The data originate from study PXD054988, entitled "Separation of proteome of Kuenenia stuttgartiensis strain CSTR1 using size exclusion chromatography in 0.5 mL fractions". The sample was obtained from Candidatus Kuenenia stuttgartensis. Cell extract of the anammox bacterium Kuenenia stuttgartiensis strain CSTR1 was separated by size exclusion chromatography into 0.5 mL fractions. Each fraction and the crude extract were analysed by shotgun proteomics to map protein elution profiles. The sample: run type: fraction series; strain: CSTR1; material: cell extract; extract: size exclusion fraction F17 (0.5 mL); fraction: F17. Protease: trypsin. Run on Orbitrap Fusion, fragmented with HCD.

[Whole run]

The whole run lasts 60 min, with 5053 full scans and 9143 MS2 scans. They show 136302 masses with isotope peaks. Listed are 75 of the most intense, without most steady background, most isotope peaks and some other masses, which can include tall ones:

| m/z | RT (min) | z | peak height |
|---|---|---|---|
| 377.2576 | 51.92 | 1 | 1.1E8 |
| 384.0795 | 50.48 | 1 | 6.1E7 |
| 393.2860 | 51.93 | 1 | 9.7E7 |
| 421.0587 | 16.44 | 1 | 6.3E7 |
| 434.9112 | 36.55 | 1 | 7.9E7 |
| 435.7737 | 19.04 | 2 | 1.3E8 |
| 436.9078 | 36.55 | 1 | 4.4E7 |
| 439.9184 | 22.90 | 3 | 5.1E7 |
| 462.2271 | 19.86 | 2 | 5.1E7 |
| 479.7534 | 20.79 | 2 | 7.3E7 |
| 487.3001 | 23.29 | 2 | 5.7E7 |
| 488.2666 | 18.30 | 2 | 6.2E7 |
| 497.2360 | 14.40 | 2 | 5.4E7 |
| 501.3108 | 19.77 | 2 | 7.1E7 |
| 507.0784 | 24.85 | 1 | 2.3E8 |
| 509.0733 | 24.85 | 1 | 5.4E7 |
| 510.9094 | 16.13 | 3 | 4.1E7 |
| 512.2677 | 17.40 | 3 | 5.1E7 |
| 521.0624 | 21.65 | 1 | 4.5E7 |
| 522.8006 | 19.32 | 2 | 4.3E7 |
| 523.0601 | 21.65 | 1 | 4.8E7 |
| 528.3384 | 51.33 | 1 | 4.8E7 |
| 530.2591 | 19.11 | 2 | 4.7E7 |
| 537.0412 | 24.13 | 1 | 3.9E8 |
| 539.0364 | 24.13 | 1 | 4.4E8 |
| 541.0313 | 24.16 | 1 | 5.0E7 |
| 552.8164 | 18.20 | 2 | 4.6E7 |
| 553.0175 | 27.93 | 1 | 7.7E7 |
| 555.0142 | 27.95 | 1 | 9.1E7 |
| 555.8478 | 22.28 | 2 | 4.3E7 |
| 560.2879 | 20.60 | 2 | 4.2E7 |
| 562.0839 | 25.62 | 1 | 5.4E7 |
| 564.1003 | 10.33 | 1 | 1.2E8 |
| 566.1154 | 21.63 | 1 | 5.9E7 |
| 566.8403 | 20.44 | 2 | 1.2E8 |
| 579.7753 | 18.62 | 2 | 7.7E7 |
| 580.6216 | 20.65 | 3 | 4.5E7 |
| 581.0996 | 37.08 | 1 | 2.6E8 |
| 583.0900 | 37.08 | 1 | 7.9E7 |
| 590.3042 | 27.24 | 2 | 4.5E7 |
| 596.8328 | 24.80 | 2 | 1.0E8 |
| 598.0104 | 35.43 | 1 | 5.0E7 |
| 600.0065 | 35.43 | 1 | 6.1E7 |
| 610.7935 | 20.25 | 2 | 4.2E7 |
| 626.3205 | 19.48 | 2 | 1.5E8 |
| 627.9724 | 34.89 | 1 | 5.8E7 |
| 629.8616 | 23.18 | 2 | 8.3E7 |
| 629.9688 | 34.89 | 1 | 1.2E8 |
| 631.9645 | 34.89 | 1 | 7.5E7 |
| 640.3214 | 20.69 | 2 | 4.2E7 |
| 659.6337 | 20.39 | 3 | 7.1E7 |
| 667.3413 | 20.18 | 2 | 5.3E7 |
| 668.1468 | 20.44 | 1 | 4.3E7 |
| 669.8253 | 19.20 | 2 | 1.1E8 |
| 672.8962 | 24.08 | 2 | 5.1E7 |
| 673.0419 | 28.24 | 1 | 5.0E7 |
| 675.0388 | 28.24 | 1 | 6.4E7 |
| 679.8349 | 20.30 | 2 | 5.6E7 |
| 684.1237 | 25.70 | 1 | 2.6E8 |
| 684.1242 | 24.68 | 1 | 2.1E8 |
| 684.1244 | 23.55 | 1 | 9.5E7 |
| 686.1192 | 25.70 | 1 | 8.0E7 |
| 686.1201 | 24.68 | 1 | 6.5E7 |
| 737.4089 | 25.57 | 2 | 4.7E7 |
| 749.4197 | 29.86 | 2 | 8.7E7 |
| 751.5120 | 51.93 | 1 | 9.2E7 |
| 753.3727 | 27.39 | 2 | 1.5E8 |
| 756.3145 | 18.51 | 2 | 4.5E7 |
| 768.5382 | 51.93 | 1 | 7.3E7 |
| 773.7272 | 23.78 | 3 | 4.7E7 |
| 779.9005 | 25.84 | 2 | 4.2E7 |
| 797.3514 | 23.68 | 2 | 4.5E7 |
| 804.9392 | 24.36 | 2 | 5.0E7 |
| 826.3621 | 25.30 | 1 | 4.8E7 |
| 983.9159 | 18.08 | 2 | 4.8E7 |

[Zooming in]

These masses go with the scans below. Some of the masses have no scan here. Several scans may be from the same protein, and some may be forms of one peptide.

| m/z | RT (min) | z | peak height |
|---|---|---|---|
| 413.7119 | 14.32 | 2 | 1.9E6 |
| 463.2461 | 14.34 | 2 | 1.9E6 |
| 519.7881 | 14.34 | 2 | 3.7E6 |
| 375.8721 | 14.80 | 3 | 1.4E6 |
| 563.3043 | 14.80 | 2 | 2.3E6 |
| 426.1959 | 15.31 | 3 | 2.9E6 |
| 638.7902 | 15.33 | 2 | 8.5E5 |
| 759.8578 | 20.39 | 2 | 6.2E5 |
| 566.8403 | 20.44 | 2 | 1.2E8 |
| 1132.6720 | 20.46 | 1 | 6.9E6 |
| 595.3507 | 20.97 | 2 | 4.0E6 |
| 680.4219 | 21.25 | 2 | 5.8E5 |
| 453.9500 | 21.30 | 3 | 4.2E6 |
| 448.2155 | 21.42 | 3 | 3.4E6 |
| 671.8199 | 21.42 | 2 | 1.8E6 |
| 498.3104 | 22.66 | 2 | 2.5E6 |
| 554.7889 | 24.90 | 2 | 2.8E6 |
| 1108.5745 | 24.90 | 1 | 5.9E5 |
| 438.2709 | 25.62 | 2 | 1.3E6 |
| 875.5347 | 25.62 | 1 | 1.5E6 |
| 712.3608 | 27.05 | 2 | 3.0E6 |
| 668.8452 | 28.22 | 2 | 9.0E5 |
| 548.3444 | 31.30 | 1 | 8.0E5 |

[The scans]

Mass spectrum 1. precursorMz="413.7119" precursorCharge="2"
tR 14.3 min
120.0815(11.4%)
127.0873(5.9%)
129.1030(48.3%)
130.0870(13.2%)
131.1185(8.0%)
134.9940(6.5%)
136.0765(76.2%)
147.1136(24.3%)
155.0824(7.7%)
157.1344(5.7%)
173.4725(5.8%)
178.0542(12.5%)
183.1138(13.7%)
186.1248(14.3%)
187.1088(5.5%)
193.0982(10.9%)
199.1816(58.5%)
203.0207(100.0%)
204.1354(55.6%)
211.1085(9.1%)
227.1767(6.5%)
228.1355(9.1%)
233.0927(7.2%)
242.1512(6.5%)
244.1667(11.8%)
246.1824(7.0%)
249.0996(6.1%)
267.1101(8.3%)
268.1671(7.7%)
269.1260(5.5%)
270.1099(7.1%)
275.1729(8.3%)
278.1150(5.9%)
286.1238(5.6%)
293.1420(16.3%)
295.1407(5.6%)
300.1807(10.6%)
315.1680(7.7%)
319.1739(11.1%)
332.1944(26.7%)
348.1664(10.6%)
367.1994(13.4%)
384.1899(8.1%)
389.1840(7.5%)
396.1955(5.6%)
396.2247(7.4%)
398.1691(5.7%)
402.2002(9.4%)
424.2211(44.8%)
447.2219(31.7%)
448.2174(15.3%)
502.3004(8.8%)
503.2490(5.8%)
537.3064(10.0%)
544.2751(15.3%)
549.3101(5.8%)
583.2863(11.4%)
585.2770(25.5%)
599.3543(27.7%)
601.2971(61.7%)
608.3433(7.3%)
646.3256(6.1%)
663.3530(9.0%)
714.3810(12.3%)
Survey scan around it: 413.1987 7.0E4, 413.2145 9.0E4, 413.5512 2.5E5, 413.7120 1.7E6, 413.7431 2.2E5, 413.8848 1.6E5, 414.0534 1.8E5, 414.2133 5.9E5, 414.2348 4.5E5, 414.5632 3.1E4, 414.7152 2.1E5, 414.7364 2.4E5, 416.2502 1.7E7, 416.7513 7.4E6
Top hit: no reliable match

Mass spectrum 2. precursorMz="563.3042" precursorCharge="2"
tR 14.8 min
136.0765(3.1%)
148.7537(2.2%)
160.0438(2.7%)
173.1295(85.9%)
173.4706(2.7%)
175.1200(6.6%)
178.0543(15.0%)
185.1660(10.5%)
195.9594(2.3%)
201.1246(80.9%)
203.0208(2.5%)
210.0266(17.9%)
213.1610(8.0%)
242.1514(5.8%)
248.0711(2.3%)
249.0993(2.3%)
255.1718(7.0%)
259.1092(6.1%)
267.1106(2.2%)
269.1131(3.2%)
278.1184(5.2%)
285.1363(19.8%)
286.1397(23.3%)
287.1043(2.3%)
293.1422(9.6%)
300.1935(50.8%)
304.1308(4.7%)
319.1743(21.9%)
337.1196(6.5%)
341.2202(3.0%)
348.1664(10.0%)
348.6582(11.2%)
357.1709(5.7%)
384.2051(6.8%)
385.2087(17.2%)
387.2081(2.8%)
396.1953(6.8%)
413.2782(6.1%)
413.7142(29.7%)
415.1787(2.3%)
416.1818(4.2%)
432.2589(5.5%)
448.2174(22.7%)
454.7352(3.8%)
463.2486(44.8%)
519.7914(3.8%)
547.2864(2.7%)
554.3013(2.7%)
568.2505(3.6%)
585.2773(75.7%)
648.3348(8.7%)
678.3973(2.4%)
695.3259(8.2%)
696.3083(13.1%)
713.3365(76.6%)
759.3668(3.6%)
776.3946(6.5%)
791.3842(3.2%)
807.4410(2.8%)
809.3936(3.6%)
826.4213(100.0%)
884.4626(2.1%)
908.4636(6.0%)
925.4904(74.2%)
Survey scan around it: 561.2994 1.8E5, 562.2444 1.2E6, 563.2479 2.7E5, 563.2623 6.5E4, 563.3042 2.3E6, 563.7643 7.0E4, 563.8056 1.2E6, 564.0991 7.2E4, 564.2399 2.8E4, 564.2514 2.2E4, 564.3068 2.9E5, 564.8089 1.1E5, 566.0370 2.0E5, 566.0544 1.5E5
Top hit: SIVLQHEGSR
Confidence: high
What each peak is: y1 175.1200; y3 319.1743; y4 448.2174; y5 585.2773; y5 2+ 293.1422; y6 713.3365; y6 2+ 357.1709; y7 826.4213; y7 2+ 413.7142; y8 925.4904; y8 2+ 463.2486; y9 2+ 519.7914; b2 201.1246; b3 300.1935; b4 413.2782; b6 678.3973; b7 807.4410; y5-NH3 568.2505; y6-H2O 695.3259; y6-NH3 696.3083; y6-H2O 2+ 348.1664; y6-NH3 2+ 348.6582; y7-NH3 809.3936; y8-NH3 908.4636; y8-NH3 2+ 454.7352; a2 173.1295; parent-H2O 2+ 554.3013; internal IV-CO 185.1660; internal IV 213.1610; internal LQ 242.1514; internal HE-H2O 249.0993; internal HE 267.1106; internal VLQ 341.2202

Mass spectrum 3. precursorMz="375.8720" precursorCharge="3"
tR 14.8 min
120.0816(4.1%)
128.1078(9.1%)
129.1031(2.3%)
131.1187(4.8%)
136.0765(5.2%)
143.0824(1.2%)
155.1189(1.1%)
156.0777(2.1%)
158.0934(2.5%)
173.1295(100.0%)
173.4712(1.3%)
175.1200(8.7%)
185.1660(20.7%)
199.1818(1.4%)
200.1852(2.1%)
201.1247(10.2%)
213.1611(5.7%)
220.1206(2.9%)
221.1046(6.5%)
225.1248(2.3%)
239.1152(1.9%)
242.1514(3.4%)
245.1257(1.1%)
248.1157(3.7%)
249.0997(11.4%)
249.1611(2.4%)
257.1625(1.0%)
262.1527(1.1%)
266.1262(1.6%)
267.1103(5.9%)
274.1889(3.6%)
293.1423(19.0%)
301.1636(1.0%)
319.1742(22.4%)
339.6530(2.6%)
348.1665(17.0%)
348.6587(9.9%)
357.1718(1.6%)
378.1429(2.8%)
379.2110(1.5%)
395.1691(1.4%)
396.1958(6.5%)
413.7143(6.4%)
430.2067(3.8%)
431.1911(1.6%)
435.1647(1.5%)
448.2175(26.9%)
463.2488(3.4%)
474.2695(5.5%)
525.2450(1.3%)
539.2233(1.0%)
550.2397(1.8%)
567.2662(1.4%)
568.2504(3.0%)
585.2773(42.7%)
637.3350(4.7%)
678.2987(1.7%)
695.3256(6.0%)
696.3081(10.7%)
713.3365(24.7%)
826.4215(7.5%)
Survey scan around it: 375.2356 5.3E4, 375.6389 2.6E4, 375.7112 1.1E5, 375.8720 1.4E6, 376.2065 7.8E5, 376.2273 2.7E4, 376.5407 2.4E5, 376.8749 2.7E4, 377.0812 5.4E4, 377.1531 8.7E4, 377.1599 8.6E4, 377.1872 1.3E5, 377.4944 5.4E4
Same neutral mass as scan 2, at another charge and at about the same time. Shared peaks include that scan's y4, y5, y5 2+, y6, y6 2+, y7, y7 2+ and y8 2+.
Top hit: SIVLQHEGSR
Confidence: high
What each peak is: y1 175.1200; y2 262.1527; y3 319.1742; y4 448.2175; y5 585.2773; y5 2+ 293.1423; y6 713.3365; y6 2+ 357.1718; y7 826.4215; y7 2+ 413.7143; y8 2+ 463.2488; b2 201.1247; y1-NH3 158.0934; y2-NH3 245.1257; y3-H2O 301.1636; y4-H2O 430.2067; y4-NH3 431.1911; y5-H2O 567.2662; y5-NH3 568.2504; y6-H2O 695.3256; y6-NH3 696.3081; y6-H2O 2+ 348.1665; y6-NH3 2+ 348.6587; a2 173.1295; internal IV-CO 185.1660; internal IV 213.1611; internal HE-CO 239.1152; internal LQ 242.1514; internal HE-H2O 249.0997; internal QH 266.1262; internal HE 267.1103; internal LQH 379.2110; internal QHE 395.1691

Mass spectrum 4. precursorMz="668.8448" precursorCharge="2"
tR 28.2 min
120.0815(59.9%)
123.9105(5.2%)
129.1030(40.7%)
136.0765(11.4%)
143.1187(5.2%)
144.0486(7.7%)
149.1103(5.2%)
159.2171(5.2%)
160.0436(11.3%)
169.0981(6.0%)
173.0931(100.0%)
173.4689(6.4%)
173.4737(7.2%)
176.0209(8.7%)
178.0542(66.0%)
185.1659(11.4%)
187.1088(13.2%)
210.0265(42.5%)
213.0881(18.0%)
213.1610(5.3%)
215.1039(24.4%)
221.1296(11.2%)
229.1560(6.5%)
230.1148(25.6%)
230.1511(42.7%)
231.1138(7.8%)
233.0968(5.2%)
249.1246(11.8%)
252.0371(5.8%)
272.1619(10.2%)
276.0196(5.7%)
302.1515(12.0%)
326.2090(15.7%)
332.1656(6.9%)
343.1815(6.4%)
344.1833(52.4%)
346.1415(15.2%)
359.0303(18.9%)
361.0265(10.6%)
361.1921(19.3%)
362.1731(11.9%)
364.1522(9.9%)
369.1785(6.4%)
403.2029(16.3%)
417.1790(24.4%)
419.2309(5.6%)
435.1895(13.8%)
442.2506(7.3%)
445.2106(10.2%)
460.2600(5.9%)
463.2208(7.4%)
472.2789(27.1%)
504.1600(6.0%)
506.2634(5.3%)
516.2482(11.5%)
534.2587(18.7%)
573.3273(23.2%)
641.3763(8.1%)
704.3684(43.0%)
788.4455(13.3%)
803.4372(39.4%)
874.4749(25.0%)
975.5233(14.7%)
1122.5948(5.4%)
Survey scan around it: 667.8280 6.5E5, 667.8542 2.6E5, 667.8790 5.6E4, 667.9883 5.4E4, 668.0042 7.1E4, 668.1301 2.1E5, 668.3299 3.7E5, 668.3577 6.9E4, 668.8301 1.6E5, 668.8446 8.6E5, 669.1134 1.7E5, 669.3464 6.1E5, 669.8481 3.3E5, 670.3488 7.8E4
Top hit: VDFTAVMTKPDI
Confidence: high
What each peak is: y3 344.1833; y4 472.2789; y5 573.3273; y6 704.3684; y7 803.4372; y8 874.4749; y9 975.5233; y10 1122.5948; b2 215.1039; b3 362.1731; b4 463.2208; b5 534.2587; b4-H2O 445.2106; b5-H2O 516.2482; a2 187.1088; a5 506.2634; internal TAV 272.1619; internal VMT 332.1656; internal MTK-H2O 343.1815; internal DFT-H2O 346.1415; internal MTK 361.1921; internal DFT 364.1522; internal TAVM 403.2029; internal FTAV 419.2309; internal DFTA 435.1895; internal VMTK 460.2600; immonium F 120.0815

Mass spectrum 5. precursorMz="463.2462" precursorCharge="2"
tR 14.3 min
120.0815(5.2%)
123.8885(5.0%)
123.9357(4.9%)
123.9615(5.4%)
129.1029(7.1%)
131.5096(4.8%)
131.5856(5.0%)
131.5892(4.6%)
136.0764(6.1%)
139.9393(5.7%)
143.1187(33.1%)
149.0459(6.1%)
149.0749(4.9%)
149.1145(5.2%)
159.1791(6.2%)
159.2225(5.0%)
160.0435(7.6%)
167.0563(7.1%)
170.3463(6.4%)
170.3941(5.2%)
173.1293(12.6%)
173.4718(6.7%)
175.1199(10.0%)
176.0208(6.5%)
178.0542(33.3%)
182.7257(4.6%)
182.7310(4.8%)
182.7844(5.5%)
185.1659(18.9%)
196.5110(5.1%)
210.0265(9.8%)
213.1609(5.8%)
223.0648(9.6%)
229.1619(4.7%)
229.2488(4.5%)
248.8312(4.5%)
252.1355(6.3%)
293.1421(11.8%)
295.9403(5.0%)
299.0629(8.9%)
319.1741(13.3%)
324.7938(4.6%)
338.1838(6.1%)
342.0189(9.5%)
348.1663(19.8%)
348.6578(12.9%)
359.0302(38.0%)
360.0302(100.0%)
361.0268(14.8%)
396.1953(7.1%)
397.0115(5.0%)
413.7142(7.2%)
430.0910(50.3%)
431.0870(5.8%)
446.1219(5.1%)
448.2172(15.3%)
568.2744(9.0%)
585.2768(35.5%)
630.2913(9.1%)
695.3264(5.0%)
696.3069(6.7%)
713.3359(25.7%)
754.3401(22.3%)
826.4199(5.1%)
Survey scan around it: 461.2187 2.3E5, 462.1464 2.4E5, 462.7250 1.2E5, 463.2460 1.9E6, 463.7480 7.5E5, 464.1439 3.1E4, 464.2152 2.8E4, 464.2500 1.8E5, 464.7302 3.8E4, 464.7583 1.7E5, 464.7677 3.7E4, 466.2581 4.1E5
Compared with scan 2, the neutral mass is about 200.12 Da lighter. Shared peaks include scan 2's y1, y3, y4, y5, y5 2+, y6, y7 and y7 2+. Shifted by that mass: scan 2's b4 to 213.1609 (b2 here).
Top hit: VLQHEGSR
Confidence: high
What each peak is: y1 175.1199; y3 319.1741; y4 448.2172; y5 585.2768; y5 2+ 293.1421; y6 713.3359; y7 826.4199; y7 2+ 413.7142; b2 213.1609; y6-H2O 695.3264; y6-NH3 696.3069; y6-H2O 2+ 348.1663; y6-NH3 2+ 348.6578; a2 185.1659

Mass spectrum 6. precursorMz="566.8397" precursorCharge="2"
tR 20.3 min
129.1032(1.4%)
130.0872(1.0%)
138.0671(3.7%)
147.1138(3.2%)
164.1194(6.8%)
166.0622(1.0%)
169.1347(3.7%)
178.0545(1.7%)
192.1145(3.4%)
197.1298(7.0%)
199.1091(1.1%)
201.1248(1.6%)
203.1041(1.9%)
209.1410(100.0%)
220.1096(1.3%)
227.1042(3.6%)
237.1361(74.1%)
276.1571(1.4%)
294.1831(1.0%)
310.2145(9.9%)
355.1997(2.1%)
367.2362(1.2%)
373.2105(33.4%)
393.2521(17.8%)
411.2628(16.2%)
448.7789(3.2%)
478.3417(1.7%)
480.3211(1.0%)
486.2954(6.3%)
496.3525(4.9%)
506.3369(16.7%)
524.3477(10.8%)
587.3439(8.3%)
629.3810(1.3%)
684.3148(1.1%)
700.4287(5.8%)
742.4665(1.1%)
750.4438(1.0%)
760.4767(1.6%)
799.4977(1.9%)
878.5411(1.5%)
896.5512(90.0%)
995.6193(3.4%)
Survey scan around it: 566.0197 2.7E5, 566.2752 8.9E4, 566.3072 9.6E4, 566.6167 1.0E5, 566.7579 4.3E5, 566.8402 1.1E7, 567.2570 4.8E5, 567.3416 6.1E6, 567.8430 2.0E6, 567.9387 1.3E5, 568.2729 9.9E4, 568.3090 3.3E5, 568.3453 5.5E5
Top hit: HVPVITLPEK
Confidence: high
What each peak is: y1 147.1138; y2 276.1571; y3 373.2105; y4 486.2954; y5 587.3439; y6 700.4287; y7 799.4977; y8 896.5512; y8 2+ 448.7789; y9 995.6193; b2 237.1361; b7 760.4767; y1-H2O 129.1032; y1-NH3 130.0872; y3-H2O 355.1997; y8-H2O 878.5411; b6-H2O 629.3810; b7-H2O 742.4665; a2 209.1410; internal VP-CO 169.1347; internal VP 197.1298; internal PE-CO 199.1091; internal PE 227.1042; internal PVI 310.2145; internal PVIT 411.2628; internal PVITL 524.3477

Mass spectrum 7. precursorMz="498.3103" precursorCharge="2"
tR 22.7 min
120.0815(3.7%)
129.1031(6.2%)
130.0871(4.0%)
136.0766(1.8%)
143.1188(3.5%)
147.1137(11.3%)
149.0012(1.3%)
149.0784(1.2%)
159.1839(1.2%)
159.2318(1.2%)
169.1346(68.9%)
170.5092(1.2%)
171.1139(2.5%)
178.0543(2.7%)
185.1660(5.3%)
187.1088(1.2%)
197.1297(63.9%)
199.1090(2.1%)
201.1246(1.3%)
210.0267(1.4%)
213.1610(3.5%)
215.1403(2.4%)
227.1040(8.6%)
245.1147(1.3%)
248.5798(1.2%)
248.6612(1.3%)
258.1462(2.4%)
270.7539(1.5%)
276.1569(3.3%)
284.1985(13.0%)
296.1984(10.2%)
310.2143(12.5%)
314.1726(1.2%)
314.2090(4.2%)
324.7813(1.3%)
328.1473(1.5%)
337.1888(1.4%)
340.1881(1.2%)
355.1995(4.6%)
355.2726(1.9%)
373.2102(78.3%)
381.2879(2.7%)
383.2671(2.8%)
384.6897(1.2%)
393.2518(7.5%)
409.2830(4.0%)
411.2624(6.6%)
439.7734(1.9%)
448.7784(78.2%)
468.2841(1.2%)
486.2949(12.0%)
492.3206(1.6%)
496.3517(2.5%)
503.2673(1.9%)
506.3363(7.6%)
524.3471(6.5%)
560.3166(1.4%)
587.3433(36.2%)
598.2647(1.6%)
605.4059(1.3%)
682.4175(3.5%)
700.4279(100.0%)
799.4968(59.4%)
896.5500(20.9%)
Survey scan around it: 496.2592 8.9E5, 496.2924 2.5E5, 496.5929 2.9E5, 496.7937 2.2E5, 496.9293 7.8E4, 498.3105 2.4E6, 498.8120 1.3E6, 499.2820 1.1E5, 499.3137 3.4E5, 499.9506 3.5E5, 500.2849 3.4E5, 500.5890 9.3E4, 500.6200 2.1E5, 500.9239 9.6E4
Against scan 6, this peptide measures about 137.06 Da lighter. The peaks in common include that scan's y2, y3, y4, y5, y6, y7, y8 and y8 2+.
Top hit: VPVITLPEK
Confidence: high
What each peak is: y1 147.1137; y2 276.1569; y3 373.2102; y4 486.2949; y5 587.3433; y6 700.4279; y7 799.4968; y8 896.5500; y8 2+ 448.7784; b2 197.1297; b3 296.1984; b4 409.2830; y1-H2O 129.1031; y1-NH3 130.0871; y2-H2O 258.1462; y3-H2O 355.1995; y4-H2O 468.2841; y6-H2O 682.4175; y8-H2O 2+ 439.7734; b5-H2O 492.3206; b6-H2O 605.4059; a2 169.1346; a4 381.2879; internal VI-CO 185.1660; internal PE-CO 199.1090; internal VI 213.1610; internal IT 215.1403; internal PE 227.1040; internal PVI 310.2143; internal VIT 314.2090; internal LPE 340.1881; internal PVIT 411.2624; internal PVITL 524.3471

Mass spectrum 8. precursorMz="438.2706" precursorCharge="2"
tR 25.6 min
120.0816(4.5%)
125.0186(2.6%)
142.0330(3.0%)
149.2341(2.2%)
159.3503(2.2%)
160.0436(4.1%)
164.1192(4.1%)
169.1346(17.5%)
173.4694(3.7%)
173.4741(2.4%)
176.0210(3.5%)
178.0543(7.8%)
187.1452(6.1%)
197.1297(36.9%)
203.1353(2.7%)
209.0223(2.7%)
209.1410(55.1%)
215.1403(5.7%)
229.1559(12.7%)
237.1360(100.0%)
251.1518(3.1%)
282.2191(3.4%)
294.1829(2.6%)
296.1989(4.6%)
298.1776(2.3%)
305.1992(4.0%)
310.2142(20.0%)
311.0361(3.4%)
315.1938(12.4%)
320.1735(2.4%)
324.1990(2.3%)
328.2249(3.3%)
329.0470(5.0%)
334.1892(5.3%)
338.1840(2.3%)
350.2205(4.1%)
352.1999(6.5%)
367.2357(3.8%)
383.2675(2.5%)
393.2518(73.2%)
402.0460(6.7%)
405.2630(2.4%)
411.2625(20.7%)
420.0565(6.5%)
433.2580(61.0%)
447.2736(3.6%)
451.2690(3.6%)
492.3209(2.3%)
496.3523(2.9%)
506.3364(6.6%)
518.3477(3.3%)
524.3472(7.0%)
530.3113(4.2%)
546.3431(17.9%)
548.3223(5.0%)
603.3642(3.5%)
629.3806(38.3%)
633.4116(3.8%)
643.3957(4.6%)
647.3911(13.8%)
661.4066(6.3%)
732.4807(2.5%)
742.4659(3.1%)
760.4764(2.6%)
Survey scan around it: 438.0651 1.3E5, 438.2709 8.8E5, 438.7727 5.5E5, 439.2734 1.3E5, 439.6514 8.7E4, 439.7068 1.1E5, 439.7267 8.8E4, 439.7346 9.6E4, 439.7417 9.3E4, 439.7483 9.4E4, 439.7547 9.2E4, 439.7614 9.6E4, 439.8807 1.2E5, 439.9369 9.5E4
Compared with scan 6, this peptide measures about 257.14 Da lighter. The peaks in common include scan 6's b2 and b7. Shifted by that mass: scan 6's y4 to 229.1559 (y2 here).
Top hit: HVPVITLP
Confidence: high
What each peak is: y2 229.1559; b2 237.1360; b3 334.1892; b4 433.2580; b5 546.3431; b6 647.3911; b6 2+ 324.1990; b7 760.4764; y5-H2O 524.3472; b6-H2O 629.3806; b6-H2O 2+ 315.1938; b7-H2O 742.4659; a2 209.1410; a4 405.2630; a5 518.3477; a7 732.4807; internal VP-CO 169.1346; internal IT-CO 187.1452; internal VP 197.1297; internal IT 215.1403; internal VPV 296.1989; internal PVI 310.2142; internal ITL 328.2249; internal PVIT 411.2625

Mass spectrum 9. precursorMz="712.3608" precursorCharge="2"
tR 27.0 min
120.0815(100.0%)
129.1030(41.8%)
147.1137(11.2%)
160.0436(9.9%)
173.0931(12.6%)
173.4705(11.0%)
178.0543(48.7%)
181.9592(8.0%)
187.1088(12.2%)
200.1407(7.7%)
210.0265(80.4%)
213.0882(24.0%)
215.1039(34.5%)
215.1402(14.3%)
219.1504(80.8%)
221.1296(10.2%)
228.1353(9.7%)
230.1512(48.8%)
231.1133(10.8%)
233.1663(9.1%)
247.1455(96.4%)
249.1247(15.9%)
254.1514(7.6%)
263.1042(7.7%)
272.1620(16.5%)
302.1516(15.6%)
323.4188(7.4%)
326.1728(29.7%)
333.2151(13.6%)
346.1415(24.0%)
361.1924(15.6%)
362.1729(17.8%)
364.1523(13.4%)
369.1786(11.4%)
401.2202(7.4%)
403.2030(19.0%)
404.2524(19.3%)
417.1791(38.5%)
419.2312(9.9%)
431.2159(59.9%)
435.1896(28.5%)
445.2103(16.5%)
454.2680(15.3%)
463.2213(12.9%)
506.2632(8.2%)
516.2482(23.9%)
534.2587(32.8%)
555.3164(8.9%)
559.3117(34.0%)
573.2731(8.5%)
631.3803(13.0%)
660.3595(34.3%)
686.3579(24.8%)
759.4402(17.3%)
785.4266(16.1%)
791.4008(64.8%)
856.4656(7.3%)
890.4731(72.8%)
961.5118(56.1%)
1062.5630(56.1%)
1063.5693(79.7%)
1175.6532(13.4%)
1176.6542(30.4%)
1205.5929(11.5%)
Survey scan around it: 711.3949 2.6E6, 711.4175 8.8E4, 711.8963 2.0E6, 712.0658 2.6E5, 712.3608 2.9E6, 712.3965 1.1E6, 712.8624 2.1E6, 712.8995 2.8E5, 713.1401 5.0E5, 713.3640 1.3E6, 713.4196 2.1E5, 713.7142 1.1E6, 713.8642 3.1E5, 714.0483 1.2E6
Compared with scan 4, the neutral mass is about 87.03 Da heavier. Shared peaks include scan 4's b2, b3, b4 and b5. Shifted by that mass: scan 4's y3 to 431.2159 (y4 here), y4 to 559.3117 (y5 here), y5 to 660.3595 (y6 here), y6 to 791.4008 (y7 here), y7 to 890.4731 (y8 here).
Top hit: VDFTAVMTKPDIS
Confidence: high
What each peak is: y4 431.2159; y5 559.3117; y6 660.3595; y7 791.4008; y8 890.4731; y9 961.5118; y10 1062.5630; b2 215.1039; b3 362.1729; b4 463.2213; b5 534.2587; b11 1205.5929; b4-H2O 445.2103; b5-H2O 516.2482; a2 187.1088; a5 506.2632; internal TAV-H2O 254.1514; internal TAV 272.1620; internal PDI 326.1728; internal DFT-H2O 346.1415; internal MTK 361.1924; internal DFT 364.1523; internal TAVM 403.2030; internal FTAV 419.2312; internal DFTA 435.1896; internal KPDI 454.2680; immonium F 120.0815

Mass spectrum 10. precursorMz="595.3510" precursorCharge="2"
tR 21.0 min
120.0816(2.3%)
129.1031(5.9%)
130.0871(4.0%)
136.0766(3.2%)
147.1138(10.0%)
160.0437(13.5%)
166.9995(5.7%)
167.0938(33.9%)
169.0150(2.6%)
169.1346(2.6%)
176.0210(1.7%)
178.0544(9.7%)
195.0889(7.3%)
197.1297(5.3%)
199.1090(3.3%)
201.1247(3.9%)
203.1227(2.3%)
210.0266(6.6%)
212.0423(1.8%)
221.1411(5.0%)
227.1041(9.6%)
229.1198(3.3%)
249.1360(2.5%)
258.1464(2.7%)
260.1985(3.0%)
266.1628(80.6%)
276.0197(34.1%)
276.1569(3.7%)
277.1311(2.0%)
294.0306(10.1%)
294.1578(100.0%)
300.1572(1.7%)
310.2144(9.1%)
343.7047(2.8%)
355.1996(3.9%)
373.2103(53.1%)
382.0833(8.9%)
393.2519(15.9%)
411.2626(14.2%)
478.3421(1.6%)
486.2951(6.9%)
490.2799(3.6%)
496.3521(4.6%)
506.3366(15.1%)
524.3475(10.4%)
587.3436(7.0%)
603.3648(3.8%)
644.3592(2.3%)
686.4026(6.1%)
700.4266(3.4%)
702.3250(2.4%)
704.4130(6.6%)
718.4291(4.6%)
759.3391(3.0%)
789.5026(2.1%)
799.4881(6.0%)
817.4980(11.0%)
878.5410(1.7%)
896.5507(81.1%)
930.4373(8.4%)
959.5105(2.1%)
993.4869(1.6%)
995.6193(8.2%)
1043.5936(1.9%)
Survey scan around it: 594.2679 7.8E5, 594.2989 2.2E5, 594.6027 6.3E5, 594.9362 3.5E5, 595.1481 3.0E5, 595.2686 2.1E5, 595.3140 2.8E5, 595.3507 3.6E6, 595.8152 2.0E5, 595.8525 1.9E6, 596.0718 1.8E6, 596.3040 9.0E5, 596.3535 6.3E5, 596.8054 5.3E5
Against scan 6, this peptide measures about 57.02 Da heavier. Shared peaks include that scan's y1, y2, y3, y4, y5, y6, y8 and y9. Shifted by that mass: scan 6's b2 to 294.1578, b7 to 817.4980.
Top hit: H(cam)VPVITLPEK
Confidence: low
Other possibilities: (cam)-HVPVITLPEK [very low]
These differ only in where the modification sits.
What each peak is, taking the likeliest candidate: y1 147.1138; y2 276.1569; y3 373.2103; y4 486.2951; y5 587.3436; y6 700.4266; y8 896.5507; y9 995.6193; b2 294.1578; b4 490.2799; b5 603.3648; b6 704.4130; b7 817.4980; b9 1043.5936; y1-H2O 129.1031; y1-NH3 130.0871; y2-H2O 258.1464; y3-H2O 355.1996; y8-H2O 878.5410; b6-H2O 686.4026; b6-H2O 2+ 343.7047; a1 167.0938; a2 266.1628; a7 789.5026; internal VP-CO 169.1346; internal VP 197.1297; internal PE-CO 199.1090; internal PE 227.1041; internal PVI 310.2144; internal PVIT 411.2626; internal PVITL 524.3475

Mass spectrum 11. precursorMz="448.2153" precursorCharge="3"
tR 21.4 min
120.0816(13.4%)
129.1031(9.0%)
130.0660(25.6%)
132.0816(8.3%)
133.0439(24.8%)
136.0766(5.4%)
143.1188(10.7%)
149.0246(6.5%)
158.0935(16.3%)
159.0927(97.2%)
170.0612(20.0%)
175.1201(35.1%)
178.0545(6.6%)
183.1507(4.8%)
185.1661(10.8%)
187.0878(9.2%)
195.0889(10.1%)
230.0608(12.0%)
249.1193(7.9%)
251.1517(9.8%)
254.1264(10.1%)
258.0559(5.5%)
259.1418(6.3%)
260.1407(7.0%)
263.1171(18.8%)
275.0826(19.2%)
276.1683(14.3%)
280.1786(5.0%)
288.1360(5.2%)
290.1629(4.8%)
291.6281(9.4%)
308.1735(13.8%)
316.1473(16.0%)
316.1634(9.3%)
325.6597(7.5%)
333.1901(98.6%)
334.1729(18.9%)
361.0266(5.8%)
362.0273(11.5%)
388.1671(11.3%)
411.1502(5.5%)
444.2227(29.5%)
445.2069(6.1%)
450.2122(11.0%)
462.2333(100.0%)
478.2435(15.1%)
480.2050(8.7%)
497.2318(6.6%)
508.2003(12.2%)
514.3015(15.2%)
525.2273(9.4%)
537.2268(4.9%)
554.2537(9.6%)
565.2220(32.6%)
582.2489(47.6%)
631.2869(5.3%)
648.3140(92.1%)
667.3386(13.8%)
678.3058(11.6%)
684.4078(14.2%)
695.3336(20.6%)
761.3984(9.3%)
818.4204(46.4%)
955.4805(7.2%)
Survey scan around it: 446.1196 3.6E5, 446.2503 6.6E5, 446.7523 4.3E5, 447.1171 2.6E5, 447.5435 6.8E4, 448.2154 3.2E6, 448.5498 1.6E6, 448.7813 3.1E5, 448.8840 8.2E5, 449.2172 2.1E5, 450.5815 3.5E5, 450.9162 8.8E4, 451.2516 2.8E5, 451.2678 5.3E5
Top hit: C(cam)NLHGIWEGTR
Confidence: high
What each peak is: y1 175.1201; y2 276.1683; y3 333.1901; y4 462.2333; y5 648.3140; y6 761.3984; y7 818.4204; y8 955.4805; y8 2+ 478.2435; b2 275.0826; b3 388.1671; b4 525.2273; b4 2+ 263.1171; b5 582.2489; b5 2+ 291.6281; b6 695.3336; y1-NH3 158.0935; y2-NH3 259.1418; y3-NH3 316.1634; y4-H2O 444.2227; y4-NH3 445.2069; y5-NH3 631.2869; y5-NH3 2+ 316.1473; b2-NH3 258.0559; b4-NH3 508.2003; b5-NH3 565.2220; b6-NH3 678.3058; a1 133.0439; a4 497.2318; a5 554.2537; a6 667.3386; internal HG 195.0889; internal LH 251.1517; internal LHG 308.1735; immonium W 159.0927

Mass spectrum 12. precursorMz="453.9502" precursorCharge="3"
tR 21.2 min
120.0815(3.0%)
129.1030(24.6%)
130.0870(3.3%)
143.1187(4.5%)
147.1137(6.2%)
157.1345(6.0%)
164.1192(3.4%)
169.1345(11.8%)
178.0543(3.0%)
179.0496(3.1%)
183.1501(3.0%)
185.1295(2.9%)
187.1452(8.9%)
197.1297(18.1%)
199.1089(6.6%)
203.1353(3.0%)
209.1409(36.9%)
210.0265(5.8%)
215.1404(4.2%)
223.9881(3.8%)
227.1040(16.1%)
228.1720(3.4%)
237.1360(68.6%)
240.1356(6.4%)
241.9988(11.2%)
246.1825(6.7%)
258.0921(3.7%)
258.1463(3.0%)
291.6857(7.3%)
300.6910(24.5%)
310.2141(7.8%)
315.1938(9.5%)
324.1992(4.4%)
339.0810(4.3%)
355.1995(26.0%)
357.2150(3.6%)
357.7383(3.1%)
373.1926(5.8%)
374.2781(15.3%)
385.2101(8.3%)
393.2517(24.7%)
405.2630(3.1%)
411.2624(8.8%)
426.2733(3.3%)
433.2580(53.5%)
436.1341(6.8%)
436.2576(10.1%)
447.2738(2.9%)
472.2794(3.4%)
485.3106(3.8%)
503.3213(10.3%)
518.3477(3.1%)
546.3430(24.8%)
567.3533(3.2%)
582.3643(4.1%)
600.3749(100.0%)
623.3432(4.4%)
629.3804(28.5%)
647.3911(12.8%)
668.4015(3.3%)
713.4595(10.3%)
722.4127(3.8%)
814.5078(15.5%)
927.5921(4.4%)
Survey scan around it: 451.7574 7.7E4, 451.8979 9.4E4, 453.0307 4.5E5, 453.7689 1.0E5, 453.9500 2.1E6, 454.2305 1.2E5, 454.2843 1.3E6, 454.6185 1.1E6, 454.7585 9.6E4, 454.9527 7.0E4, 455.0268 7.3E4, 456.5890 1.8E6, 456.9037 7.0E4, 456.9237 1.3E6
Relative to scan 6, the neutral mass is about 227.16 Da heavier. The peaks in common include scan 6's b2 and y1. Moved by the same mass: scan 6's y2 to 503.3213 (y4 here), y3 to 600.3749 (y5 here), y4 to 713.4595 (y6 here), y5 to 814.5078 (y7 here), y6 to 927.5921 (y8 here).
Top hit: HVPVITLPEKVK
Confidence: high
What each peak is: y1 147.1137; y2 246.1825; y3 374.2781; y4 503.3213; y5 600.3749; y5 2+ 300.6910; y6 713.4595; y7 814.5078; y8 927.5921; b2 237.1360; b4 433.2580; b5 546.3430; b6 647.3911; b6 2+ 324.1992; y1-H2O 129.1030; y1-NH3 130.0870; y2-H2O 228.1720; y4-H2O 485.3106; y5-H2O 582.3643; y5-H2O 2+ 291.6857; b6-H2O 629.3804; b6-H2O 2+ 315.1938; a2 209.1409; a4 405.2630; a5 518.3477; internal VP-CO 169.1345; internal IT-CO 187.1452; internal VP 197.1297; internal PE-CO 199.1089; internal IT 215.1404; internal PE 227.1040; internal EK-H2O 240.1356; internal EK 258.1463; internal PVI 310.2141; internal PEK 355.1995; internal EKV 357.2150; internal PVIT 411.2624

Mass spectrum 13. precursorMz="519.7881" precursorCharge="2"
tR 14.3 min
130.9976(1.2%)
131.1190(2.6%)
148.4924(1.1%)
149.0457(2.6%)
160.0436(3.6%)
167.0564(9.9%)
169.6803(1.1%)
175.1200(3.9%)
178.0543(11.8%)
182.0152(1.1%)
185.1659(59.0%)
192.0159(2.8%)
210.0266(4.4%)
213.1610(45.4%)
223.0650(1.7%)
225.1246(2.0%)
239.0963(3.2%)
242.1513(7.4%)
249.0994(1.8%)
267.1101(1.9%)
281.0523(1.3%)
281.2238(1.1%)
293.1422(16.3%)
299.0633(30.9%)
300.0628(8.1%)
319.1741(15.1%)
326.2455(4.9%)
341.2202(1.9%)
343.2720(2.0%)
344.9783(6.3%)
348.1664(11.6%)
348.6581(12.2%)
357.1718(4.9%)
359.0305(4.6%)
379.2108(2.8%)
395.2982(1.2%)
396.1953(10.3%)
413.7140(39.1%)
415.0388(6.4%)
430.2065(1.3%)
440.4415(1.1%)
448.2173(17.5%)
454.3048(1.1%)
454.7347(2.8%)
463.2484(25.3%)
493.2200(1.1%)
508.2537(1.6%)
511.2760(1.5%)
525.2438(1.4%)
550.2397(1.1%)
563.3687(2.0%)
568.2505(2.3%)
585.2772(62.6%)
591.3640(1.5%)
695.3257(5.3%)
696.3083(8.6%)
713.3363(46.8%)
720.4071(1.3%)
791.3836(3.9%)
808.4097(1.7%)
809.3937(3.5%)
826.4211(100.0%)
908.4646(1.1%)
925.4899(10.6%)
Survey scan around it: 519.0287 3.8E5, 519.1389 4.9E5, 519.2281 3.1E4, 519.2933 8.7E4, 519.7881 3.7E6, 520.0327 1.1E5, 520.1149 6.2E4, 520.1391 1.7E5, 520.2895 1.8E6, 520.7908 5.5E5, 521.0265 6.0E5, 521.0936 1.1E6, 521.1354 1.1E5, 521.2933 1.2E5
Relative to scan 2, the neutral mass is about 87.03 Da lighter. Recurring here: that scan's y5, y5 2+, y6, y6 2+, y7, y7 2+, y8 and y8 2+. Shifted by that mass: scan 2's b3 to 213.1610 (b2 here), b4 to 326.2455 (b3 here), b6 to 591.3640 (b5 here), b7 to 720.4071 (b6 here).
Top hit: IVLQHEGSR
Confidence: high
What each peak is: y1 175.1200; y3 319.1741; y4 448.2173; y5 585.2772; y5 2+ 293.1422; y6 713.3363; y6 2+ 357.1718; y7 826.4211; y7 2+ 413.7140; y8 925.4899; y8 2+ 463.2484; b2 213.1610; b3 326.2455; b4 454.3048; b5 591.3640; b6 720.4071; y4-H2O 430.2065; y5-NH3 568.2505; y6-H2O 695.3257; y6-NH3 696.3083; y6-H2O 2+ 348.1664; y6-NH3 2+ 348.6581; y7-H2O 808.4097; y7-NH3 809.3937; y8-NH3 908.4646; y8-NH3 2+ 454.7347; a2 185.1659; a5 563.3687; parent-NH3 2+ 511.2760; internal LQ 242.1513; internal HE-H2O 249.0994; internal HE 267.1101; internal VLQ 341.2202; internal LQH 379.2108; internal LQHE 508.2537

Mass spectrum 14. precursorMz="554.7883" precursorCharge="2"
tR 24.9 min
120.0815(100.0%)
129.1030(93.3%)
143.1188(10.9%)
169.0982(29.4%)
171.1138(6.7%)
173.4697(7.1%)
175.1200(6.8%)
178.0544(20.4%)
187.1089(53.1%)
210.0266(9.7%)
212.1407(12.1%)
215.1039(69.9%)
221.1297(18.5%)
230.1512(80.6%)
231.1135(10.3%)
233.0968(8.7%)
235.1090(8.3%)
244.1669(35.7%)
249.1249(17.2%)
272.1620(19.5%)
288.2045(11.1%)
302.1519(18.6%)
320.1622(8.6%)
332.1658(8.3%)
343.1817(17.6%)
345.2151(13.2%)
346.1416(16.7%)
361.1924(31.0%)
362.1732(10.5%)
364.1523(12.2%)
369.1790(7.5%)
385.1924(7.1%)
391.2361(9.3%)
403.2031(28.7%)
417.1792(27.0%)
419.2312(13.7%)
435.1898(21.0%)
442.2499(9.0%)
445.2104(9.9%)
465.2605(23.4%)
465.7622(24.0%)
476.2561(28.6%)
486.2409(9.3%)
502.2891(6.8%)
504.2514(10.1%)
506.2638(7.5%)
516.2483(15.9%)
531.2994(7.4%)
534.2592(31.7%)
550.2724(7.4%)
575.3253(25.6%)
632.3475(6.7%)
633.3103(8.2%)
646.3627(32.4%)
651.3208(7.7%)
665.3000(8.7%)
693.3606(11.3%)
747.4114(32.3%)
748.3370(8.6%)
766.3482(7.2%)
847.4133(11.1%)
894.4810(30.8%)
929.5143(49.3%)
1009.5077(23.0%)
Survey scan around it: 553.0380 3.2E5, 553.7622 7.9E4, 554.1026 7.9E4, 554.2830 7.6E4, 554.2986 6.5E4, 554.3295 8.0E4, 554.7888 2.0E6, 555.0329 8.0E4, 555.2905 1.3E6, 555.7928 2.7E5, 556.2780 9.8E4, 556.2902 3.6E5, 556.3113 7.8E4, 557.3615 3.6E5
Against scan 4, the neutral mass is about 228.11 Da lighter. The peaks in common include that scan's b2, b3 and b5. Moved by the same mass: scan 4's y4 to 244.1669 (y2 here), y5 to 345.2151 (y3 here), y6 to 476.2561 (y4 here), y7 to 575.3253 (y5 here), y8 to 646.3627 (y6 here).
Top hit: VDFTAVMTKP
Confidence: high
What each peak is: y2 244.1669; y3 345.2151; y4 476.2561; y5 575.3253; y6 646.3627; y7 747.4114; y8 894.4810; y9 1009.5077; b2 215.1039; b3 362.1732; b5 534.2592; b4-H2O 445.2104; b5-H2O 516.2483; b8-H2O 847.4133; a2 187.1089; a5 506.2638; internal TAV 272.1620; internal FTA-H2O 302.1519; internal FTA 320.1622; internal VMT 332.1658; internal MTK-H2O 343.1817; internal DFT-H2O 346.1416; internal MTK 361.1924; internal DFT 364.1523; internal TAVM 403.2031; internal FTAV 419.2312; internal DFTA 435.1898; immonium F 120.0815

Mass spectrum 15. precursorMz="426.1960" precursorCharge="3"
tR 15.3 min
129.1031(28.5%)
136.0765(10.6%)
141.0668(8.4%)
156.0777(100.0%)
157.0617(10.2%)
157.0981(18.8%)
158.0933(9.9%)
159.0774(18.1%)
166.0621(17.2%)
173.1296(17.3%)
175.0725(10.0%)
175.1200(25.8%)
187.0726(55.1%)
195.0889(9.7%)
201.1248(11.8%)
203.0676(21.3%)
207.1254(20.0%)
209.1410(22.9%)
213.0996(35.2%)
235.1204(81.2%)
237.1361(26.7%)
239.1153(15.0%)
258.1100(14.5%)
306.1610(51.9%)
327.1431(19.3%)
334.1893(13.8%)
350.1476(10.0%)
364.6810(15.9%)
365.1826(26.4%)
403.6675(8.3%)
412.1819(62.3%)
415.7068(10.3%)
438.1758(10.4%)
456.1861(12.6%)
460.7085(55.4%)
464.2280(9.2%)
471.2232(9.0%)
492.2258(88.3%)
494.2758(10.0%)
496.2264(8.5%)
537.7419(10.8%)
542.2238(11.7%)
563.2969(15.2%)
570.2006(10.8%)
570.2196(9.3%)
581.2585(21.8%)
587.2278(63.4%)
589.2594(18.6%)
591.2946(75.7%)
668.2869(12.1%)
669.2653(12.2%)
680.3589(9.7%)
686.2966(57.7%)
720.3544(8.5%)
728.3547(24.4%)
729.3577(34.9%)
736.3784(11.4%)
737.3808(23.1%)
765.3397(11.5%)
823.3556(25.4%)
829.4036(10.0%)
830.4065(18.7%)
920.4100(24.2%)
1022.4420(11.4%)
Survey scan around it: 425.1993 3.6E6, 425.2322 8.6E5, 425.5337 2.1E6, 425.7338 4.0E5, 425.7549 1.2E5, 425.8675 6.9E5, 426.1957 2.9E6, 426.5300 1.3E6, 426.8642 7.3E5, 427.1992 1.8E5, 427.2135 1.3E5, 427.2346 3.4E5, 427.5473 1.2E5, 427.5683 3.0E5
Top hit: VGEAPHVMENGH
Confidence: high
What each peak is: y1 156.0777; y2 213.0996; y3 327.1431; y4 456.1861; y5 587.2278; y6 686.2966; y7 823.3556; y7 2+ 412.1819; y8 920.4100; y8 2+ 460.7085; y9 2+ 496.2264; y11 2+ 589.2594; b2 157.0981; b6 591.2946; y2-H2O 195.0889; y4-H2O 438.1758; y5-NH3 570.2006; y6-H2O 668.2869; y6-NH3 669.2653; y7-NH3 2+ 403.6675; a2 129.1031; a6 563.2969; internal GE-CO 159.0774; internal GE 187.0726; internal PH-CO 207.1254; internal HV-CO 209.1410; internal PH 235.1204; internal HV 237.1361; internal GEA 258.1100; internal PHV 334.1893

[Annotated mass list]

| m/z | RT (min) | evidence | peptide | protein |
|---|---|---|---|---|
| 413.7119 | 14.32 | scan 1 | no label | - |
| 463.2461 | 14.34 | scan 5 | VLQHEGSR | Putative superoxide reductase (Q1PVQ5) |
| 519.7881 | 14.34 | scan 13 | IVLQHEGSR | Putative superoxide reductase (Q1PVQ5) |
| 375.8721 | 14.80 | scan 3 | SIVLQHEGSR | Putative superoxide reductase (Q1PVQ5) |
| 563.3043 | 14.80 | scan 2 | SIVLQHEGSR | Putative superoxide reductase (Q1PVQ5) |
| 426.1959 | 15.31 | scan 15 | VGEAPHVMENGH | Putative superoxide reductase (Q1PVQ5) |
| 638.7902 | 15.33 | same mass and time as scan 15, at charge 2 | VGEAPHVMENGH | Putative superoxide reductase (Q1PVQ5) |
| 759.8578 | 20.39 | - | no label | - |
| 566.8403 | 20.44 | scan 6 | HVPVITLPEK | Putative superoxide reductase (Q1PVQ5) |
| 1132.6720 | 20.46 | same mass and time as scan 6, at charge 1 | HVPVITLPEK | Putative superoxide reductase (Q1PVQ5) |
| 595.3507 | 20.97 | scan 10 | H(cam)VPVITLPEK (site uncertain) | Putative superoxide reductase (Q1PVQ5) |
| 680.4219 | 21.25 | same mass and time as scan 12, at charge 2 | HVPVITLPEKVK | Putative superoxide reductase (Q1PVQ5) |
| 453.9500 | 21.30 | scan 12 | HVPVITLPEKVK | Putative superoxide reductase (Q1PVQ5) |
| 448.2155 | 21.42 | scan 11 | C(cam)NLHGIWEGTR | Putative superoxide reductase (Q1PVQ5) |
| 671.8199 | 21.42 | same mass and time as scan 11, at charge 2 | C(cam)NLHGIWEGTR | Putative superoxide reductase (Q1PVQ5) |
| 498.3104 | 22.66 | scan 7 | VPVITLPEK | Putative superoxide reductase (Q1PVQ5) |
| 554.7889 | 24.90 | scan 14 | VDFTAVMTKP | Putative superoxide reductase (Q1PVQ5) |
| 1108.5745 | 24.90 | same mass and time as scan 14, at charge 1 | VDFTAVMTKP | Putative superoxide reductase (Q1PVQ5) |
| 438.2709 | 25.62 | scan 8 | HVPVITLP | Putative superoxide reductase (Q1PVQ5) |
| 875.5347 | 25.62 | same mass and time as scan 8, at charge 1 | HVPVITLP | Putative superoxide reductase (Q1PVQ5) |
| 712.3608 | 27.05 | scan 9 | VDFTAVMTKPDIS | Putative superoxide reductase (Q1PVQ5) |
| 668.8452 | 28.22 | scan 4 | VDFTAVMTKPDI | Putative superoxide reductase (Q1PVQ5) |
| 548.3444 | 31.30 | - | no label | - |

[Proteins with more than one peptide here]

- Scans 2, 3, 4, 5, 6, 7, 8, 9, 10, 11, 12, 13, 14 and 15: 12 peptides of Putative superoxide reductase (KsCSTR_48350, Q1PVQ5, Kuenenia stuttgartiensis). These scans cover residues 24-35, 46-57, 74-86, 88-97 and 105-115 of its 121 residues.